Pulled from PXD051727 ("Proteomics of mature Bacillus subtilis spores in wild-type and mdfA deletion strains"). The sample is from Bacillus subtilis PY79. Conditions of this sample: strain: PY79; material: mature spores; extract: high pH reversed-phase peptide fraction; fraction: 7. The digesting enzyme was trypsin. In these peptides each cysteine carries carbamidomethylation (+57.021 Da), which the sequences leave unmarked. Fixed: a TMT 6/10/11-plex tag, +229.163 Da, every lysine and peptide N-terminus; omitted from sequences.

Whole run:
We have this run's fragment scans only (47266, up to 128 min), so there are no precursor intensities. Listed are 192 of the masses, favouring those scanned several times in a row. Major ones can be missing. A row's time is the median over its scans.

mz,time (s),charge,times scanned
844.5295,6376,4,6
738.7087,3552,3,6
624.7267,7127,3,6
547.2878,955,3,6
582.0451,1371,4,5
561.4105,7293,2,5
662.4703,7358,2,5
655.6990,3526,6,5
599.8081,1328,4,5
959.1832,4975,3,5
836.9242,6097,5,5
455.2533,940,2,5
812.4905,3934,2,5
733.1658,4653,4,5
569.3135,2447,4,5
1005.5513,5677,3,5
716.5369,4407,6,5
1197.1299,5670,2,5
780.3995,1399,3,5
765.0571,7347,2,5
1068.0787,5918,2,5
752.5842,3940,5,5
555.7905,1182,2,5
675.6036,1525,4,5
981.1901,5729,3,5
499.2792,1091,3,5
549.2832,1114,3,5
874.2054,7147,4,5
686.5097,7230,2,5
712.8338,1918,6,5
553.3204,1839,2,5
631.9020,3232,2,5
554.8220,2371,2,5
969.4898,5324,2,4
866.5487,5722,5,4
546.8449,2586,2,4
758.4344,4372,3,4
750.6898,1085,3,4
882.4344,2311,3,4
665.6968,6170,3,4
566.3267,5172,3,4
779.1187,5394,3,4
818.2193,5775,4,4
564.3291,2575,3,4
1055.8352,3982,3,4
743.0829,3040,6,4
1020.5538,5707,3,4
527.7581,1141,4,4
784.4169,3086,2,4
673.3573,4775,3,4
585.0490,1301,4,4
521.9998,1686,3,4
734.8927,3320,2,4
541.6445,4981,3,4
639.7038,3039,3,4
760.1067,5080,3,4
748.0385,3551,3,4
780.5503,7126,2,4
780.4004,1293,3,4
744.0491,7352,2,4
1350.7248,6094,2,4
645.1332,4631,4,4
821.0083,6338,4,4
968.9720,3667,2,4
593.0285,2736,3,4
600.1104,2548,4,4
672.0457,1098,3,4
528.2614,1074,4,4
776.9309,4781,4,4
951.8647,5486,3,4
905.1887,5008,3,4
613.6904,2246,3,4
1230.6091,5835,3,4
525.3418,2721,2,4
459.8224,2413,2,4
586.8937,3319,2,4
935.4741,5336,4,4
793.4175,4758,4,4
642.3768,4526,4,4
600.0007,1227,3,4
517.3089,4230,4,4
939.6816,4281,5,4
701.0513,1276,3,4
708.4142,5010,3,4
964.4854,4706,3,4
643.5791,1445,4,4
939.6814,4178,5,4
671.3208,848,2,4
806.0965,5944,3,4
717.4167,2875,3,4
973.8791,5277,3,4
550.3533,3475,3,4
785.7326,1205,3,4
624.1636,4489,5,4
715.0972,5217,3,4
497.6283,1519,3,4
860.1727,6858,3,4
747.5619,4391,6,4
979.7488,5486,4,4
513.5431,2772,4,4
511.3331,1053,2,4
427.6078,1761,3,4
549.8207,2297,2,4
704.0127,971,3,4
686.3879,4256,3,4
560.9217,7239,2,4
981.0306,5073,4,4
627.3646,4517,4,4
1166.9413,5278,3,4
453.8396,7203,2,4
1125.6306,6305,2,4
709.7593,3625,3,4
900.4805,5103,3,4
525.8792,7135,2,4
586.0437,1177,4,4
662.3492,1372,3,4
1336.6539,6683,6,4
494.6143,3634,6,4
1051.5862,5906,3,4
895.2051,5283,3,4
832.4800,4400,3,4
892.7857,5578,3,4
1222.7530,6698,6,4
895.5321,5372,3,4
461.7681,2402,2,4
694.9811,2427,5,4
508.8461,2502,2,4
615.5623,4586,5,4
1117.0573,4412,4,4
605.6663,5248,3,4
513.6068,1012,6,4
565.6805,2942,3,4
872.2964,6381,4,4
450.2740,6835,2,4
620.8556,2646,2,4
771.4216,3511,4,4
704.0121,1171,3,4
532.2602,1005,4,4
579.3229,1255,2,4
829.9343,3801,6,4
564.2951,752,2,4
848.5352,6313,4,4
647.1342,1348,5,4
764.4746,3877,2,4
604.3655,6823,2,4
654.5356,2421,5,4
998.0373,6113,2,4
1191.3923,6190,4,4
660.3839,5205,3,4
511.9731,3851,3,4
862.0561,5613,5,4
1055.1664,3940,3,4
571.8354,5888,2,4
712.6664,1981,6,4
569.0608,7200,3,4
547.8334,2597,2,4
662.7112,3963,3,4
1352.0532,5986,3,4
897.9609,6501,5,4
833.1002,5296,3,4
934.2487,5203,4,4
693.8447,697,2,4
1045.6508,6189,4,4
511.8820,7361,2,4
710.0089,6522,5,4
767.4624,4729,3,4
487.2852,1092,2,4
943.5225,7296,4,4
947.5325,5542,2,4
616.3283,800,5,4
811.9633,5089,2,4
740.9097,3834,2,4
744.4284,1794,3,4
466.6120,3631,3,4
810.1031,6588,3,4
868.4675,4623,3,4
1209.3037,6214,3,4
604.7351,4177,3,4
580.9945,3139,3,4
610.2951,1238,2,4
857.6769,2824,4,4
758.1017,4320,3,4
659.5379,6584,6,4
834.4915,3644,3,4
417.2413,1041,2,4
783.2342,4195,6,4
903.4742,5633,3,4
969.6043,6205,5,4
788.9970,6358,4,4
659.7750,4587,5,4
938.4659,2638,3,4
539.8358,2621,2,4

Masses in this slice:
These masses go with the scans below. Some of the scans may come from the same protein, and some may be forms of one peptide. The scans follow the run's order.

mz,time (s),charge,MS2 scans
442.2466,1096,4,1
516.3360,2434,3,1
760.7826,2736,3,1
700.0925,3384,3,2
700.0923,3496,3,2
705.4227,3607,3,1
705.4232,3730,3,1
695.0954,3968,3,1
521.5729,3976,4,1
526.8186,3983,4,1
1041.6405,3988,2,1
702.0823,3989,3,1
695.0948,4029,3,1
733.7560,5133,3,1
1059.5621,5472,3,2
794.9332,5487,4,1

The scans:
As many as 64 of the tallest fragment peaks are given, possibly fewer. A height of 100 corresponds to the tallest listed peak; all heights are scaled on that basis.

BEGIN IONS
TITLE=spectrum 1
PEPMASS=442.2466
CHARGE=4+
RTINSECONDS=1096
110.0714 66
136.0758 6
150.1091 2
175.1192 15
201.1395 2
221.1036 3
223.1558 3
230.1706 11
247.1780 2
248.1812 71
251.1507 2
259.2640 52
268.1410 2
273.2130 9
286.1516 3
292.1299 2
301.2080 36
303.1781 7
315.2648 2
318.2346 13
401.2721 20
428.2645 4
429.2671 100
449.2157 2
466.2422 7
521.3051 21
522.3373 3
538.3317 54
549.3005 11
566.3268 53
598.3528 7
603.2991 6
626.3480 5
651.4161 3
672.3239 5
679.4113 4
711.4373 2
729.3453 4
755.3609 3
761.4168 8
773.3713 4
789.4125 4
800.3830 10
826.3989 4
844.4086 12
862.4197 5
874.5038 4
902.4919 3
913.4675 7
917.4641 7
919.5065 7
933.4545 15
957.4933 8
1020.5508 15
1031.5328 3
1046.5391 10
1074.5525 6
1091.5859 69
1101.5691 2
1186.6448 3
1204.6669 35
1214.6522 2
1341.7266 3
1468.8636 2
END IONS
Fragment matches: none made
Peptide matches: not identified

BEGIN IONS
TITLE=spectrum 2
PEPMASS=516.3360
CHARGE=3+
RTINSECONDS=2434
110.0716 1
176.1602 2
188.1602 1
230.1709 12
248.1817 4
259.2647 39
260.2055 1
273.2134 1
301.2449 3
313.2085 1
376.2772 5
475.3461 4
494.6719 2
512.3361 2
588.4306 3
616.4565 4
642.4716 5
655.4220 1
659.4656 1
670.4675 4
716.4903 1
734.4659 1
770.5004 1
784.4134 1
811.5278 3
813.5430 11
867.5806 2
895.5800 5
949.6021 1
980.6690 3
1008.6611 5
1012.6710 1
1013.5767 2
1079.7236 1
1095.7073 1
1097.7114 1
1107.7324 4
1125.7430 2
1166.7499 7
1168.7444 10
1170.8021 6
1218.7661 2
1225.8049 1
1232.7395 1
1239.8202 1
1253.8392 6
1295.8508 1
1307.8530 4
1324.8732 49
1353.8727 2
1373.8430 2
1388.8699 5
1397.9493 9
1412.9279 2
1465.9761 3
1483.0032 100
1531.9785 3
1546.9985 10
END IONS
Fragment matches: 230.1709 = tag ion | 376.2772 = y1 | 475.3461 = y2 | 588.4306 = y3 | 670.4675 = b2-CH4SO | 716.4903 = y4 | 734.4659 = b2 | 813.5430 = y5 | 895.5800 = b4-CH4SO | 1008.6611 = b5-CH4SO | 1107.7324 = b6-CH4SO | 1170.8021 = y6 | 1546.9985 = p
Peptide matches:
1. M(+15.99)KPQLVK | 90%

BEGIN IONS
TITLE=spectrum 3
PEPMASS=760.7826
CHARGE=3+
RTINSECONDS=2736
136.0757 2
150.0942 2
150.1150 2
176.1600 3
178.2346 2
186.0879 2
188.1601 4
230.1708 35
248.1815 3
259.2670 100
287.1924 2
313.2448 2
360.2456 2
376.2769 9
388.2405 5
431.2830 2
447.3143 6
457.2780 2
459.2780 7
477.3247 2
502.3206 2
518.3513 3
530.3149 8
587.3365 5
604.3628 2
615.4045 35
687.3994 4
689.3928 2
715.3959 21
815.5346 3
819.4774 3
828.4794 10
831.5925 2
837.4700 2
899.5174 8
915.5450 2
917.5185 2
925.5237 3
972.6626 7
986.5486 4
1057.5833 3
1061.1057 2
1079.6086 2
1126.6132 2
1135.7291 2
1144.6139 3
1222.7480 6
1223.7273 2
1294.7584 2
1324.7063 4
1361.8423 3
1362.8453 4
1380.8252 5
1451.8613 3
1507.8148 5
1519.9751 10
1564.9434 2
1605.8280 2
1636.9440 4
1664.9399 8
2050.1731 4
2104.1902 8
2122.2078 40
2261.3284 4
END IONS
Fragment matches: 136.0757 = Y immonium | 230.1708 = tag ion | 287.1924 = b1 | 360.2456 = a2 | 376.2769 = y1 | 388.2405 = b2 | 431.2830 = a3 | 447.3143 = y2 | 459.2780 = b3 | 502.3206 = a4 | 518.3513 = y3 | 530.3149 = b4 | 587.3365 = b5 | 615.4045 = y4 | 687.3994 = a6 | 715.3959 = b6 | 828.4794 = b7 | 899.5174 = b8 | 972.6626 = y5 | 986.5486 = b9 | 1057.5833 = b10 | 1126.6132 = b11-H2O | 1135.7291 = y6 | 1144.6139 = b11 | 1222.7480 = y7 | 1380.8252 = y9 | 1451.8613 = y10 | 1564.9434 = y11 | 1636.9440 = a13 | 1664.9399 = b13
Peptide matches:
1. GTAAGQLASASYKPAAK at M+1 | 99%

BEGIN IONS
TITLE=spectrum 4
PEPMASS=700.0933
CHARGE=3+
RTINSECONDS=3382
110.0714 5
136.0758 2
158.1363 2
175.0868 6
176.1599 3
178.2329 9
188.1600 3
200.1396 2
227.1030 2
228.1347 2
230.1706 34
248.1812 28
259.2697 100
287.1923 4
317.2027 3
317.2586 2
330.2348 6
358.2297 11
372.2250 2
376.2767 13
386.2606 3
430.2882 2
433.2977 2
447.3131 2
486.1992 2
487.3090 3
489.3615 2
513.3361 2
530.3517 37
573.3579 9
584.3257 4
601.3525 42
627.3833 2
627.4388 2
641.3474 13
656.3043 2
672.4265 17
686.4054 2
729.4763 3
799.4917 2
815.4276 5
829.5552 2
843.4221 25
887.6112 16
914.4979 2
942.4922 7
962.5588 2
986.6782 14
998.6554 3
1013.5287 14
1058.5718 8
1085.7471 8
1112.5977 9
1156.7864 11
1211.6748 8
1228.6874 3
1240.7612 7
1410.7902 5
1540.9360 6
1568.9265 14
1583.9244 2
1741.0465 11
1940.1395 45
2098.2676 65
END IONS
Fragment matches: 230.1706 = tag ion | 287.1923 = b1 | 330.2348 = a2 | 358.2297 = b2 | 376.2767 = y1 | 433.2977 = y2 | 486.1992 = internal PEGW(+15.99) | 530.3517 = y3 | 584.3257 = b4 | 627.4388 = internal AVVK | 641.3474 = b5 | 656.3043 = internal PEGW(+15.99)VA | 815.4276 = a6 | 843.4221 = b6 | 887.6112 = y4 | 914.4979 = a7 | 942.4922 = b7 | 986.6782 = y5 | 1013.5287 = b8 | 1085.7471 = y6 | 1112.5977 = b9 | 1156.7864 = y7 | 1211.6748 = b10 | 1540.9360 = a11 | 1568.9265 = b11 | 1741.0465 = y12 | 2098.2676 = p
Peptide matches:
1. GAPEGW(+15.99)VAVVKPGK | 90%

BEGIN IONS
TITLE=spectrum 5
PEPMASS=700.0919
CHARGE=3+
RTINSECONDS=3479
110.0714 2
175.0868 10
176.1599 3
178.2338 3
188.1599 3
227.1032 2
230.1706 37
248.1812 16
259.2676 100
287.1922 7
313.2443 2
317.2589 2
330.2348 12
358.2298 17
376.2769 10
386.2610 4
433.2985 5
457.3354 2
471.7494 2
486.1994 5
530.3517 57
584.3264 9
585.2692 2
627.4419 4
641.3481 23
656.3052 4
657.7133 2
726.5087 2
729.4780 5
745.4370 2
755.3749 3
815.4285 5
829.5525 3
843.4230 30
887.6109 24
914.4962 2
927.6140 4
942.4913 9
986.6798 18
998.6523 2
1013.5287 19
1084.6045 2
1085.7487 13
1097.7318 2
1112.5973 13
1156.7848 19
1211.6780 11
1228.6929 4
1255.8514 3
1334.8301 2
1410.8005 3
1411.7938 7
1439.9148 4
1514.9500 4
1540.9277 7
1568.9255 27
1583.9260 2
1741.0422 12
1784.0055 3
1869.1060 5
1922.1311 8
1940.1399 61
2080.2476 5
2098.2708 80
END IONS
Same precursor as scan 4, but 2 min later. The peaks in common include scan 4's y1, y2, y3, y4, y5, y6, y7 and y12.
Fragment matches: 227.1032 = internal PE | 230.1706 = tag ion | 287.1922 = b1 | 330.2348 = a2 | 358.2298 = b2 | 376.2769 = y1 | 433.2985 = y2 | 457.3354 = internal VK | 486.1994 = internal PEGW(+15.99) | 530.3517 = y3 | 584.3264 = b4 | 585.2692 = internal PEGW(+15.99)V | 627.4419 = internal AVVK | 641.3481 = b5 | 656.3052 = internal PEGW(+15.99)VA | 815.4285 = a6 | 843.4230 = b6 | 887.6109 = y4 | 914.4962 = a7 | 942.4913 = b7 | 986.6798 = y5 | 1013.5287 = b8 | 1084.6045 = a9 | 1085.7487 = y6 | 1112.5973 = b9 | 1156.7848 = y7 | 1255.8514 = y8 | 1514.9500 = y10 | 1540.9277 = a11 | 1568.9255 = b11 | 1741.0422 = y12 | 2098.2708 = p
Peptide matches:
1. GAPEGW(+15.99)VAVVKPGK | 90%

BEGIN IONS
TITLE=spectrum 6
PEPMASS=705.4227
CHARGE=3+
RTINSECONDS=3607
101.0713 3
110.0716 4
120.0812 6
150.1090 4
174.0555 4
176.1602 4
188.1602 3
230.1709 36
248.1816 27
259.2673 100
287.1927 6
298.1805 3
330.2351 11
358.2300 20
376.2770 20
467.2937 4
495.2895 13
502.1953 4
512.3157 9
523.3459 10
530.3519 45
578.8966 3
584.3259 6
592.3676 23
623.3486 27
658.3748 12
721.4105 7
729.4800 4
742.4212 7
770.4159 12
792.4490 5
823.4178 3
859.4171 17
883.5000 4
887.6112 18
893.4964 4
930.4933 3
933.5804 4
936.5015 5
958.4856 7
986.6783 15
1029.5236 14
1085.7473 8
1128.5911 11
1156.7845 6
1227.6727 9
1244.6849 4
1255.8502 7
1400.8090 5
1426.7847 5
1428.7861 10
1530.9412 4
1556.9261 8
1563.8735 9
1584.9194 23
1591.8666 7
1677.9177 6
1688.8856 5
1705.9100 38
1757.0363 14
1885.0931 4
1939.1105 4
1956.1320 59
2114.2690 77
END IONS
Against scan 4, this peptide measures about 15.99 Da heavier. Shared peaks include scan 4's b2, b4, y1, y3, y4, y5, y6 and y7. Moved by the same mass: that scan's b6 to 859.4171, b7 to 958.4856, b8 to 1029.5236, b9 to 1128.5911, b11 to 1584.9194.
Fragment matches: 230.1709 = tag ion | 287.1927 = b1 | 330.2351 = a2 | 358.2300 = b2 | 376.2770 = y1 | 502.1953 = internal PEGW(+31.99) | 530.3519 = y3 | 578.8966 = y7++ | 584.3259 = b4 | 859.4171 = b6 | 887.6112 = y4 | 930.4933 = a7 | 958.4856 = b7 | 986.6783 = y5 | 1029.5236 = b8 | 1085.7473 = y6 | 1128.5911 = b9 | 1156.7845 = y7 | 1255.8502 = y8 | 1530.9412 = y10 | 1556.9261 = a11 | 1584.9194 = b11 | 1757.0363 = y12 | 2114.2690 = p
Peptide matches:
1. GAPEGW(+31.99)VAVVKPGK | 90%

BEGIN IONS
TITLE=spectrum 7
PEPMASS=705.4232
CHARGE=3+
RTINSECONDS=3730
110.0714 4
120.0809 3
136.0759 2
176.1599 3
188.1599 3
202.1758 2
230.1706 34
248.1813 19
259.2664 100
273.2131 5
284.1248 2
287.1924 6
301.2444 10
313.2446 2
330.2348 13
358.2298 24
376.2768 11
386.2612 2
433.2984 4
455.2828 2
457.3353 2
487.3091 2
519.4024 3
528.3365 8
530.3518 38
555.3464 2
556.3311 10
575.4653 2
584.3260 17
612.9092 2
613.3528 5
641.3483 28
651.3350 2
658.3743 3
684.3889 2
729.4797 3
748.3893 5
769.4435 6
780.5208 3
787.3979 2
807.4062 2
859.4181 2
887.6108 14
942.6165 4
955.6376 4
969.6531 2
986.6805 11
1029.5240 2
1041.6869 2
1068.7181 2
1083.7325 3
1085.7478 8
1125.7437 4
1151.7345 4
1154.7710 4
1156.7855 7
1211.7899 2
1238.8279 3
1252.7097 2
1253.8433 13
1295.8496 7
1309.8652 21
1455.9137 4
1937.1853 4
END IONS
Same precursor as scan 6, but 2 min later. Recurring here: scan 6's b6, b8, y1, y3, y4, y5, y6 and y7.
Fragment matches: 230.1706 = tag ion | 284.1248 = internal PEG | 287.1924 = b1 | 330.2348 = a2 | 358.2298 = b2 | 376.2768 = y1 | 433.2984 = y2 | 455.2828 = b3 | 530.3518 = y3 | 556.3311 = a4 | 584.3260 = b4 | 613.3528 = a5 | 641.3483 = b5 | 859.4181 = b6 | 887.6108 = y4 | 969.6531 = y5-NH3 | 986.6805 = y5 | 1029.5240 = b8 | 1068.7181 = y6-NH3 | 1085.7478 = y6 | 1156.7855 = y7 | 1238.8279 = y8-NH3
Peptide matches:
1. GAPEGW(+31.99)VAVVKPGK | 90%

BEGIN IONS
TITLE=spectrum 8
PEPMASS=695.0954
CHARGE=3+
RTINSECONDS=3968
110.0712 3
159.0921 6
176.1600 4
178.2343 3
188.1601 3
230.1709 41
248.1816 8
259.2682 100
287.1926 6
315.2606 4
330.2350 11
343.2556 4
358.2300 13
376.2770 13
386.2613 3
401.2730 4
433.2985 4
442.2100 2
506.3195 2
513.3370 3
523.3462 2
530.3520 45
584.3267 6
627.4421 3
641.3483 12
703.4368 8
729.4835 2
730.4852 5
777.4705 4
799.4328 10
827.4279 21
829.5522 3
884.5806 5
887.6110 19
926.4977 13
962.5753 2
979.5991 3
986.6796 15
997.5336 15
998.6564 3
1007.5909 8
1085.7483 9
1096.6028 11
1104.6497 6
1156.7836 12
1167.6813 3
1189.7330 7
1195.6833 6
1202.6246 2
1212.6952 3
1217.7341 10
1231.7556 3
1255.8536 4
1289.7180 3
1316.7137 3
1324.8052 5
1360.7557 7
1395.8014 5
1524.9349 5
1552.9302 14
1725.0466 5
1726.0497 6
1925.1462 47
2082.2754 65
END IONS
Fragment matches: 159.0921 = W immonium | 230.1709 = tag ion | 287.1926 = b1 | 330.2350 = a2 | 358.2300 = b2 | 376.2770 = y1 | 433.2985 = y2 | 530.3520 = y3 | 584.3267 = b4 | 627.4421 = internal AVVK | 641.3483 = b5 | 799.4328 = a6 | 827.4279 = b6 | 887.6110 = y4 | 926.4977 = b7 | 986.6796 = y5 | 997.5336 = b8 | 1085.7483 = y6 | 1096.6028 = b9 | 1156.7836 = y7 | 1255.8536 = y8 | 1524.9349 = a11 | 1552.9302 = b11 | 1725.0466 = y12 | 1726.0497 = y12 M+1 | 2082.2754 = p
Peptide matches:
1. GAPEGWVAVVKPGK at M+1 | 99%

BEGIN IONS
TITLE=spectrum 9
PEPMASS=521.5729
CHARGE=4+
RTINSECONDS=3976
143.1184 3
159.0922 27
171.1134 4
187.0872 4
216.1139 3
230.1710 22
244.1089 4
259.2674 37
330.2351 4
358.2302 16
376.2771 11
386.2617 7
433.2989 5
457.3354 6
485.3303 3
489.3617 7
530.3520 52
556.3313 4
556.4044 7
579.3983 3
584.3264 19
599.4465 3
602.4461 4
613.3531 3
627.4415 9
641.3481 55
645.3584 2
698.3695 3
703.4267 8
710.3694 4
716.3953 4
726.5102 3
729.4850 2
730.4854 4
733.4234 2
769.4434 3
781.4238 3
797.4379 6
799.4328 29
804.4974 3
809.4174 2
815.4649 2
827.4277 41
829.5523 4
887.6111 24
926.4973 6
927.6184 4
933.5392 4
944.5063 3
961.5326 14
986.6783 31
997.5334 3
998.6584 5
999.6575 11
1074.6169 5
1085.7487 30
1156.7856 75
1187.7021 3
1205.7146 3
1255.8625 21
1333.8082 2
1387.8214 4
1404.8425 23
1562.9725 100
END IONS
Fragment matches: 143.1184 = internal VA-CO | 159.0922 = W immonium | 171.1134 = internal VA | 216.1139 = internal GW-CO | 230.1710 = tag ion | 244.1089 = internal GW | 330.2351 = a2 | 358.2302 = b2 | 376.2771 = y1 | 433.2989 = y2 | 457.3354 = internal VK | 485.3303 = y5-NH3++ | 530.3520 = y3 | 556.3313 = a4 | 556.4044 = internal VVK | 584.3264 = b4 | 613.3531 = a5 | 627.4415 = internal AVVK | 641.3481 = b5 | 799.4328 = a6 | 809.4174 = b6-H2O | 827.4277 = b6 | 887.6111 = y4 | 926.4973 = b7 | 986.6783 = y5 | 997.5334 = b8 | 1085.7487 = y6 | 1156.7856 = y7 | 1255.8625 = y8
Peptide matches:
1. GAPEGWVAVVKPGK at M+1 | 99%

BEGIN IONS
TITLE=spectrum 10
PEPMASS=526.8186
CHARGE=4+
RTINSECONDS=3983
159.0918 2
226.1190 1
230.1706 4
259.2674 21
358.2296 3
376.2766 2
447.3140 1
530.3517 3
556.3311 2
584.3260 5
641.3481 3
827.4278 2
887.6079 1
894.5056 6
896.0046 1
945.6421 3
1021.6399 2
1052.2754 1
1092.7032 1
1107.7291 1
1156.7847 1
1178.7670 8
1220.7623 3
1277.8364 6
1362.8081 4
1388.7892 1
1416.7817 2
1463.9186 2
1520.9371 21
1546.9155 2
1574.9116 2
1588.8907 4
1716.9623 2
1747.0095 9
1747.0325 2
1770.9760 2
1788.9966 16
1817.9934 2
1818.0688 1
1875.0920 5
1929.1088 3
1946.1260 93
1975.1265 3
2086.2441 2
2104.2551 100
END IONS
Fragment matches: none made
Peptide matches: no reliable match

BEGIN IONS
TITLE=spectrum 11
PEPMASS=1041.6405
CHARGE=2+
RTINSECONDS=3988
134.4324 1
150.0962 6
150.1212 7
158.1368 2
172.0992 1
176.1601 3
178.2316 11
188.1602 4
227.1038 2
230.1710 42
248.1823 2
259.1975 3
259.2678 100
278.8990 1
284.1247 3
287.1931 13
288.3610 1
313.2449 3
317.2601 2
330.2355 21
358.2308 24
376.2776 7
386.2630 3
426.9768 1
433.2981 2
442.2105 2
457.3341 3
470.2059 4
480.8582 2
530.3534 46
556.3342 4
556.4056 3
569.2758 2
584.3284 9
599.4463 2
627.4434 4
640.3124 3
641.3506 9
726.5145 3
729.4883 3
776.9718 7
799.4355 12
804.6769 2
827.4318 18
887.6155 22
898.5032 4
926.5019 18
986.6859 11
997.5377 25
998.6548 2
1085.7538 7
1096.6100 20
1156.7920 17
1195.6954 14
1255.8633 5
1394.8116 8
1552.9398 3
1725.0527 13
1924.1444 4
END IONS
Against scan 5, the neutral mass is about 15.99 Da lighter. The peaks in common include that scan's y1, y2, y3, y4, y5, y6, y7 and y8. Moved by the same mass: that scan's b6 to 827.4318, b7 to 926.5019, b8 to 997.5377, b9 to 1096.6100, b11 to 1552.9398.
Fragment matches: 227.1038 = internal PE | 230.1710 = tag ion | 259.1975 = a1 | 284.1247 = internal PEG | 287.1931 = b1 | 330.2355 = a2 | 358.2308 = b2 | 376.2776 = y1 | 433.2981 = y2 | 457.3341 = internal VK | 470.2059 = internal PEGW | 530.3534 = y3 | 556.3342 = a4 | 556.4056 = internal VVK | 569.2758 = internal PEGWV | 584.3284 = b4 | 627.4434 = internal AVVK | 640.3124 = internal PEGWVA | 641.3506 = b5 | 776.9718 = b11++ | 799.4355 = a6 | 827.4318 = b6 | 887.6155 = y4 | 898.5032 = a7 | 926.5019 = b7 | 986.6859 = y5 | 997.5377 = b8 | 1085.7538 = y6 | 1096.6100 = b9 | 1156.7920 = y7 | 1255.8633 = y8 | 1552.9398 = b11 | 1725.0527 = y12
Peptide matches:
1. GAPEGWVAVVKPGK | 99%

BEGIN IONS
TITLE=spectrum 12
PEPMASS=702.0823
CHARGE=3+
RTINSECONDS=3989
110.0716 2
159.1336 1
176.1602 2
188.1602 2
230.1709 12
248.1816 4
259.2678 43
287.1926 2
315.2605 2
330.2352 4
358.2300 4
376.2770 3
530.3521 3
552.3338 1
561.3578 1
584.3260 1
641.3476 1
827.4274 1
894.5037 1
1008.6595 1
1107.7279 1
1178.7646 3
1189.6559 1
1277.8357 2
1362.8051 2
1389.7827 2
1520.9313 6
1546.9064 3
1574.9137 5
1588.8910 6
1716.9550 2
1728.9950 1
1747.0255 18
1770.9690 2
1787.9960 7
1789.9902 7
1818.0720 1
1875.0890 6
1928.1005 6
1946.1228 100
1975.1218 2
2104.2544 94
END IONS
Fragment matches: none made
Peptide matches: no reliable match

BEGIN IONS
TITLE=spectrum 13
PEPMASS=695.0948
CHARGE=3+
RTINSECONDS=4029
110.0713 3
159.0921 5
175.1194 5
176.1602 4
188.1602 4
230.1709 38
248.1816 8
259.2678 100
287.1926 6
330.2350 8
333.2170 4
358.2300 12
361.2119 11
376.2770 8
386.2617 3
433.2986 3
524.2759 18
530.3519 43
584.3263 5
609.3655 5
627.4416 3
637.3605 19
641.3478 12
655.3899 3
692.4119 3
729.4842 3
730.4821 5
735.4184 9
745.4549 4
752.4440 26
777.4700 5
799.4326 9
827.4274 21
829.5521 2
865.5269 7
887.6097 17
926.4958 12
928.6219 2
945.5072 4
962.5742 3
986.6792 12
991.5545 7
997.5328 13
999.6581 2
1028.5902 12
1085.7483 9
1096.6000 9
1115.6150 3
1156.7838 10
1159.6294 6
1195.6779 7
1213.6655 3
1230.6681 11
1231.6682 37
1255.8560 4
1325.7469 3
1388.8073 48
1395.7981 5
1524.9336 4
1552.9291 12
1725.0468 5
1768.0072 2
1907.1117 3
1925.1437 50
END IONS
Fragment matches: 159.0921 = W immonium | 230.1709 = tag ion | 287.1926 = b1 | 330.2350 = a2 | 358.2300 = b2 | 376.2770 = y1 | 433.2986 = y2 | 530.3519 = y3 | 584.3263 = b4 | 627.4416 = internal AVVK | 641.3478 = b5 | 799.4326 = a6 | 827.4274 = b6 | 887.6097 = y4 | 926.4958 = b7 | 986.6792 = y5 | 997.5328 = b8 | 1085.7483 = y6 | 1096.6000 = b9 | 1156.7838 = y7 | 1195.6779 = b10 | 1255.8560 = y8 | 1524.9336 = a11 | 1552.9291 = b11 | 1725.0468 = y12
Peptide matches:
1. GAPEGWVAVVKPGK at M+1 | 99%

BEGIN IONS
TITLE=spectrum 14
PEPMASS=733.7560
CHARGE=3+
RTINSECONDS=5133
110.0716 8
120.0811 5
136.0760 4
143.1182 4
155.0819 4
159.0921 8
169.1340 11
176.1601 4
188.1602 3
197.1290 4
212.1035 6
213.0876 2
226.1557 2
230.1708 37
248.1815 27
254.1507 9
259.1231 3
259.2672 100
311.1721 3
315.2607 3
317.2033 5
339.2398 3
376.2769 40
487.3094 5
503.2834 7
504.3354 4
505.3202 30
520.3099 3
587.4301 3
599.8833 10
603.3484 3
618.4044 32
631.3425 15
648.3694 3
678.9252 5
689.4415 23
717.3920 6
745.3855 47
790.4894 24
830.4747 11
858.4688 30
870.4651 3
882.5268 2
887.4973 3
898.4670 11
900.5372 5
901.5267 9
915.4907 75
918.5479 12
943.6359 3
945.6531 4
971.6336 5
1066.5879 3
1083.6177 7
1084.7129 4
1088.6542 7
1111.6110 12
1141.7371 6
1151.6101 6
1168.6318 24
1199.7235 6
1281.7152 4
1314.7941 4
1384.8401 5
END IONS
Fragment matches: 155.0819 = internal GP | 159.0921 = W immonium | 169.1340 = internal PV-CO | 197.1290 = internal PV | 230.1708 = tag ion | 254.1507 = internal GPV | 311.1721 = internal GPVG | 317.2033 = b1 | 376.2769 = y1 | 487.3094 = y2-H2O | 503.2834 = b2 | 505.3202 = y2 | 603.3484 = a3 | 618.4044 = y3 | 631.3425 = b3 | 689.4415 = y4 | 717.3920 = a4 | 745.3855 = b4 | 790.4894 = y5 | 830.4747 = a5 | 858.4688 = b5 | 887.4973 = a6 | 898.4670 = b6-NH3 | 900.5372 = y6-H2O | 901.5267 = y6-NH3 | 915.4907 = b6 | 918.5479 = y6 | 1083.6177 = a8 | 1088.6542 = y8 | 1111.6110 = b8 | 1151.6101 = b9-NH3 | 1168.6318 = b9 | 1281.7152 = b10
Peptide matches:
1. SWQNLGPVGIQTALEK | 99%

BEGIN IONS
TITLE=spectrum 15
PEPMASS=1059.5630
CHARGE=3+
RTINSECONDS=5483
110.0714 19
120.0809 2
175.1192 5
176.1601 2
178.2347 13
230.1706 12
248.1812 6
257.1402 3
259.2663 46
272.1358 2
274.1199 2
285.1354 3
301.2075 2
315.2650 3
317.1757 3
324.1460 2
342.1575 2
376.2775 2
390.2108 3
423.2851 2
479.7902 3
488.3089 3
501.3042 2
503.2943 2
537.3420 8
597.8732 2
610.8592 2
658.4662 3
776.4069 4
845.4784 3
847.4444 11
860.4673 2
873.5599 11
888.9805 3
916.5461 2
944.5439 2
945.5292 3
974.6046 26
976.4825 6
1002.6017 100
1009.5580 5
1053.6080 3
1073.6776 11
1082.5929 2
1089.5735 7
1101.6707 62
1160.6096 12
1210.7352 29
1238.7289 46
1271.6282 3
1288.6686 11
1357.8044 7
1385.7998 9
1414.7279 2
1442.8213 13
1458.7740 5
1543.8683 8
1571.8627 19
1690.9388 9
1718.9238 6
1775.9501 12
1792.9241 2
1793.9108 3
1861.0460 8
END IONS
Fragment matches: 110.0714 = H immonium | 120.0809 = F immonium | 175.1192 = y1 | 230.1706 = tag ion | 257.1402 = internal HF-CO | 272.1358 = y2-NH3 | 274.1199 = internal SW | 285.1354 = internal HF | 301.2075 = b1 | 342.1575 = internal HFG | 390.2108 = y3 | 503.2943 = y4 | 610.8592 = b8-H2O++ | 658.4662 = b2 | 776.4069 = y6 | 847.4444 = y7 | 873.5599 = b5 | 974.6046 = a6 | 976.4825 = y8 | 1002.6017 = b6 | 1073.6776 = a7 | 1089.5735 = y9 | 1101.6707 = b7 | 1160.6096 = y10 | 1210.7352 = a8 | 1238.7289 = b8 | 1288.6686 = y11 | 1357.8044 = a9 | 1385.7998 = b9 | 1442.8213 = b10 | 1458.7740 = y13 | 1543.8683 = a11 | 1571.8627 = b11 | 1690.9388 = a12 | 1718.9238 = b12 | 1775.9501 = b13
Peptide matches:
1. AKGGTEVHFGEFGIQALEASWITNR | 99%

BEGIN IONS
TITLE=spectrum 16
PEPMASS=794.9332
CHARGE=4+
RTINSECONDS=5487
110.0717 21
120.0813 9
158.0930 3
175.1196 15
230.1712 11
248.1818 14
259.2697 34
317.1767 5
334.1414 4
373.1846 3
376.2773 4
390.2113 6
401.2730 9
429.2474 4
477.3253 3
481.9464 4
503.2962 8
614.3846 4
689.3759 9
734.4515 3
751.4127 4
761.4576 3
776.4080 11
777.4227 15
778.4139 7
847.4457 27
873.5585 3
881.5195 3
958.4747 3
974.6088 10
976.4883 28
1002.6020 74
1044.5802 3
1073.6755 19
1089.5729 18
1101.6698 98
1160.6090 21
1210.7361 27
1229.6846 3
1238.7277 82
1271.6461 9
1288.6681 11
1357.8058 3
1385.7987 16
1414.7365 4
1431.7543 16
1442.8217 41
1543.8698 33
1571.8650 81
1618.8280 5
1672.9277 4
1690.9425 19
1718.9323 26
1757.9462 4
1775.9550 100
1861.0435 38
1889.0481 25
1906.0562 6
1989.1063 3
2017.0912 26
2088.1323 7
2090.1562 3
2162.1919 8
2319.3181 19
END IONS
Same neutral mass as scan 15, at another charge and at about the same time. Recurring here: that scan's y3, y4, y6, y7, y8, y9, y10 and y11.
Fragment matches: 110.0717 = H immonium | 120.0813 = F immonium | 158.0930 = y1-NH3 | 175.1196 = y1 | 230.1712 = tag ion | 334.1414 = internal FGE | 373.1846 = y3-NH3 | 390.2113 = y3 | 503.2962 = y4 | 689.3759 = y5 | 776.4080 = y6 | 777.4227 = b18+++ | 847.4457 = y7 | 873.5585 = b5 | 958.4747 = y8-H2O | 974.6088 = a6 | 976.4883 = y8 | 1002.6020 = b6 | 1044.5802 = b16++ | 1073.6755 = a7 | 1089.5729 = y9 | 1101.6698 = b7 | 1160.6090 = y10 | 1210.7361 = a8 | 1238.7277 = b8 | 1271.6461 = y11-NH3 | 1288.6681 = y11 | 1357.8058 = a9 | 1385.7987 = b9 | 1442.8217 = b10 | 1543.8698 = a11 | 1571.8650 = b11 | 1690.9425 = a12 | 1718.9323 = b12 | 1757.9462 = b13-H2O | 1775.9550 = b13 | 1861.0435 = a14 | 1889.0481 = b14 | 1989.1063 = a15 | 2017.0912 = b15 | 2088.1323 = b16
Peptide matches:
1. AKGGTEVHFGEFGIQALEASWITNR | 90%

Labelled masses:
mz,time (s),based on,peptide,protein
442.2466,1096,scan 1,unlabelled,-
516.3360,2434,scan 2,M(+15.99)KPQLVK,pbpA
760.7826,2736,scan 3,GTAAGQLASASYKPAAK at M+1,pbpA
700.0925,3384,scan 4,GAPEGW(+15.99)VAVVKPGK,rplP
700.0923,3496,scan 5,GAPEGW(+15.99)VAVVKPGK,rplP
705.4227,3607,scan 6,GAPEGW(+31.99)VAVVKPGK,rplP
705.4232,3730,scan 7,GAPEGW(+31.99)VAVVKPGK,rplP
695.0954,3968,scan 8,GAPEGWVAVVKPGK at M+1,rplP
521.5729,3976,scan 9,GAPEGWVAVVKPGK at M+1,rplP
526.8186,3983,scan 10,unlabelled,-
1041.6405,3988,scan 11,GAPEGWVAVVKPGK,rplP
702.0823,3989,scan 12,unlabelled,-
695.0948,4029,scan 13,GAPEGWVAVVKPGK at M+1,rplP
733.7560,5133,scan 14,SWQNLGPVGIQTALEK,pbpA
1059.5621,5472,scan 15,AKGGTEVHFGEFGIQALEASWITNR,rplP
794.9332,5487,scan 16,AKGGTEVHFGEFGIQALEASWITNR,rplP

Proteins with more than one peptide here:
- Scans 2, 3 and 14: 3 peptides of Penicillin-binding protein 2A (pbpA, P54488). These scans cover residues 435-450, 548-554 and 601-617 of its 716 residues.
- Scans 4, 5, 6, 7, 8, 9, 11, 13, 15 and 16: 2 peptides of Large ribosomal subunit protein uL16 (rplP, P14577). These scans cover residues 21-45 and 88-101 of its 144 residues.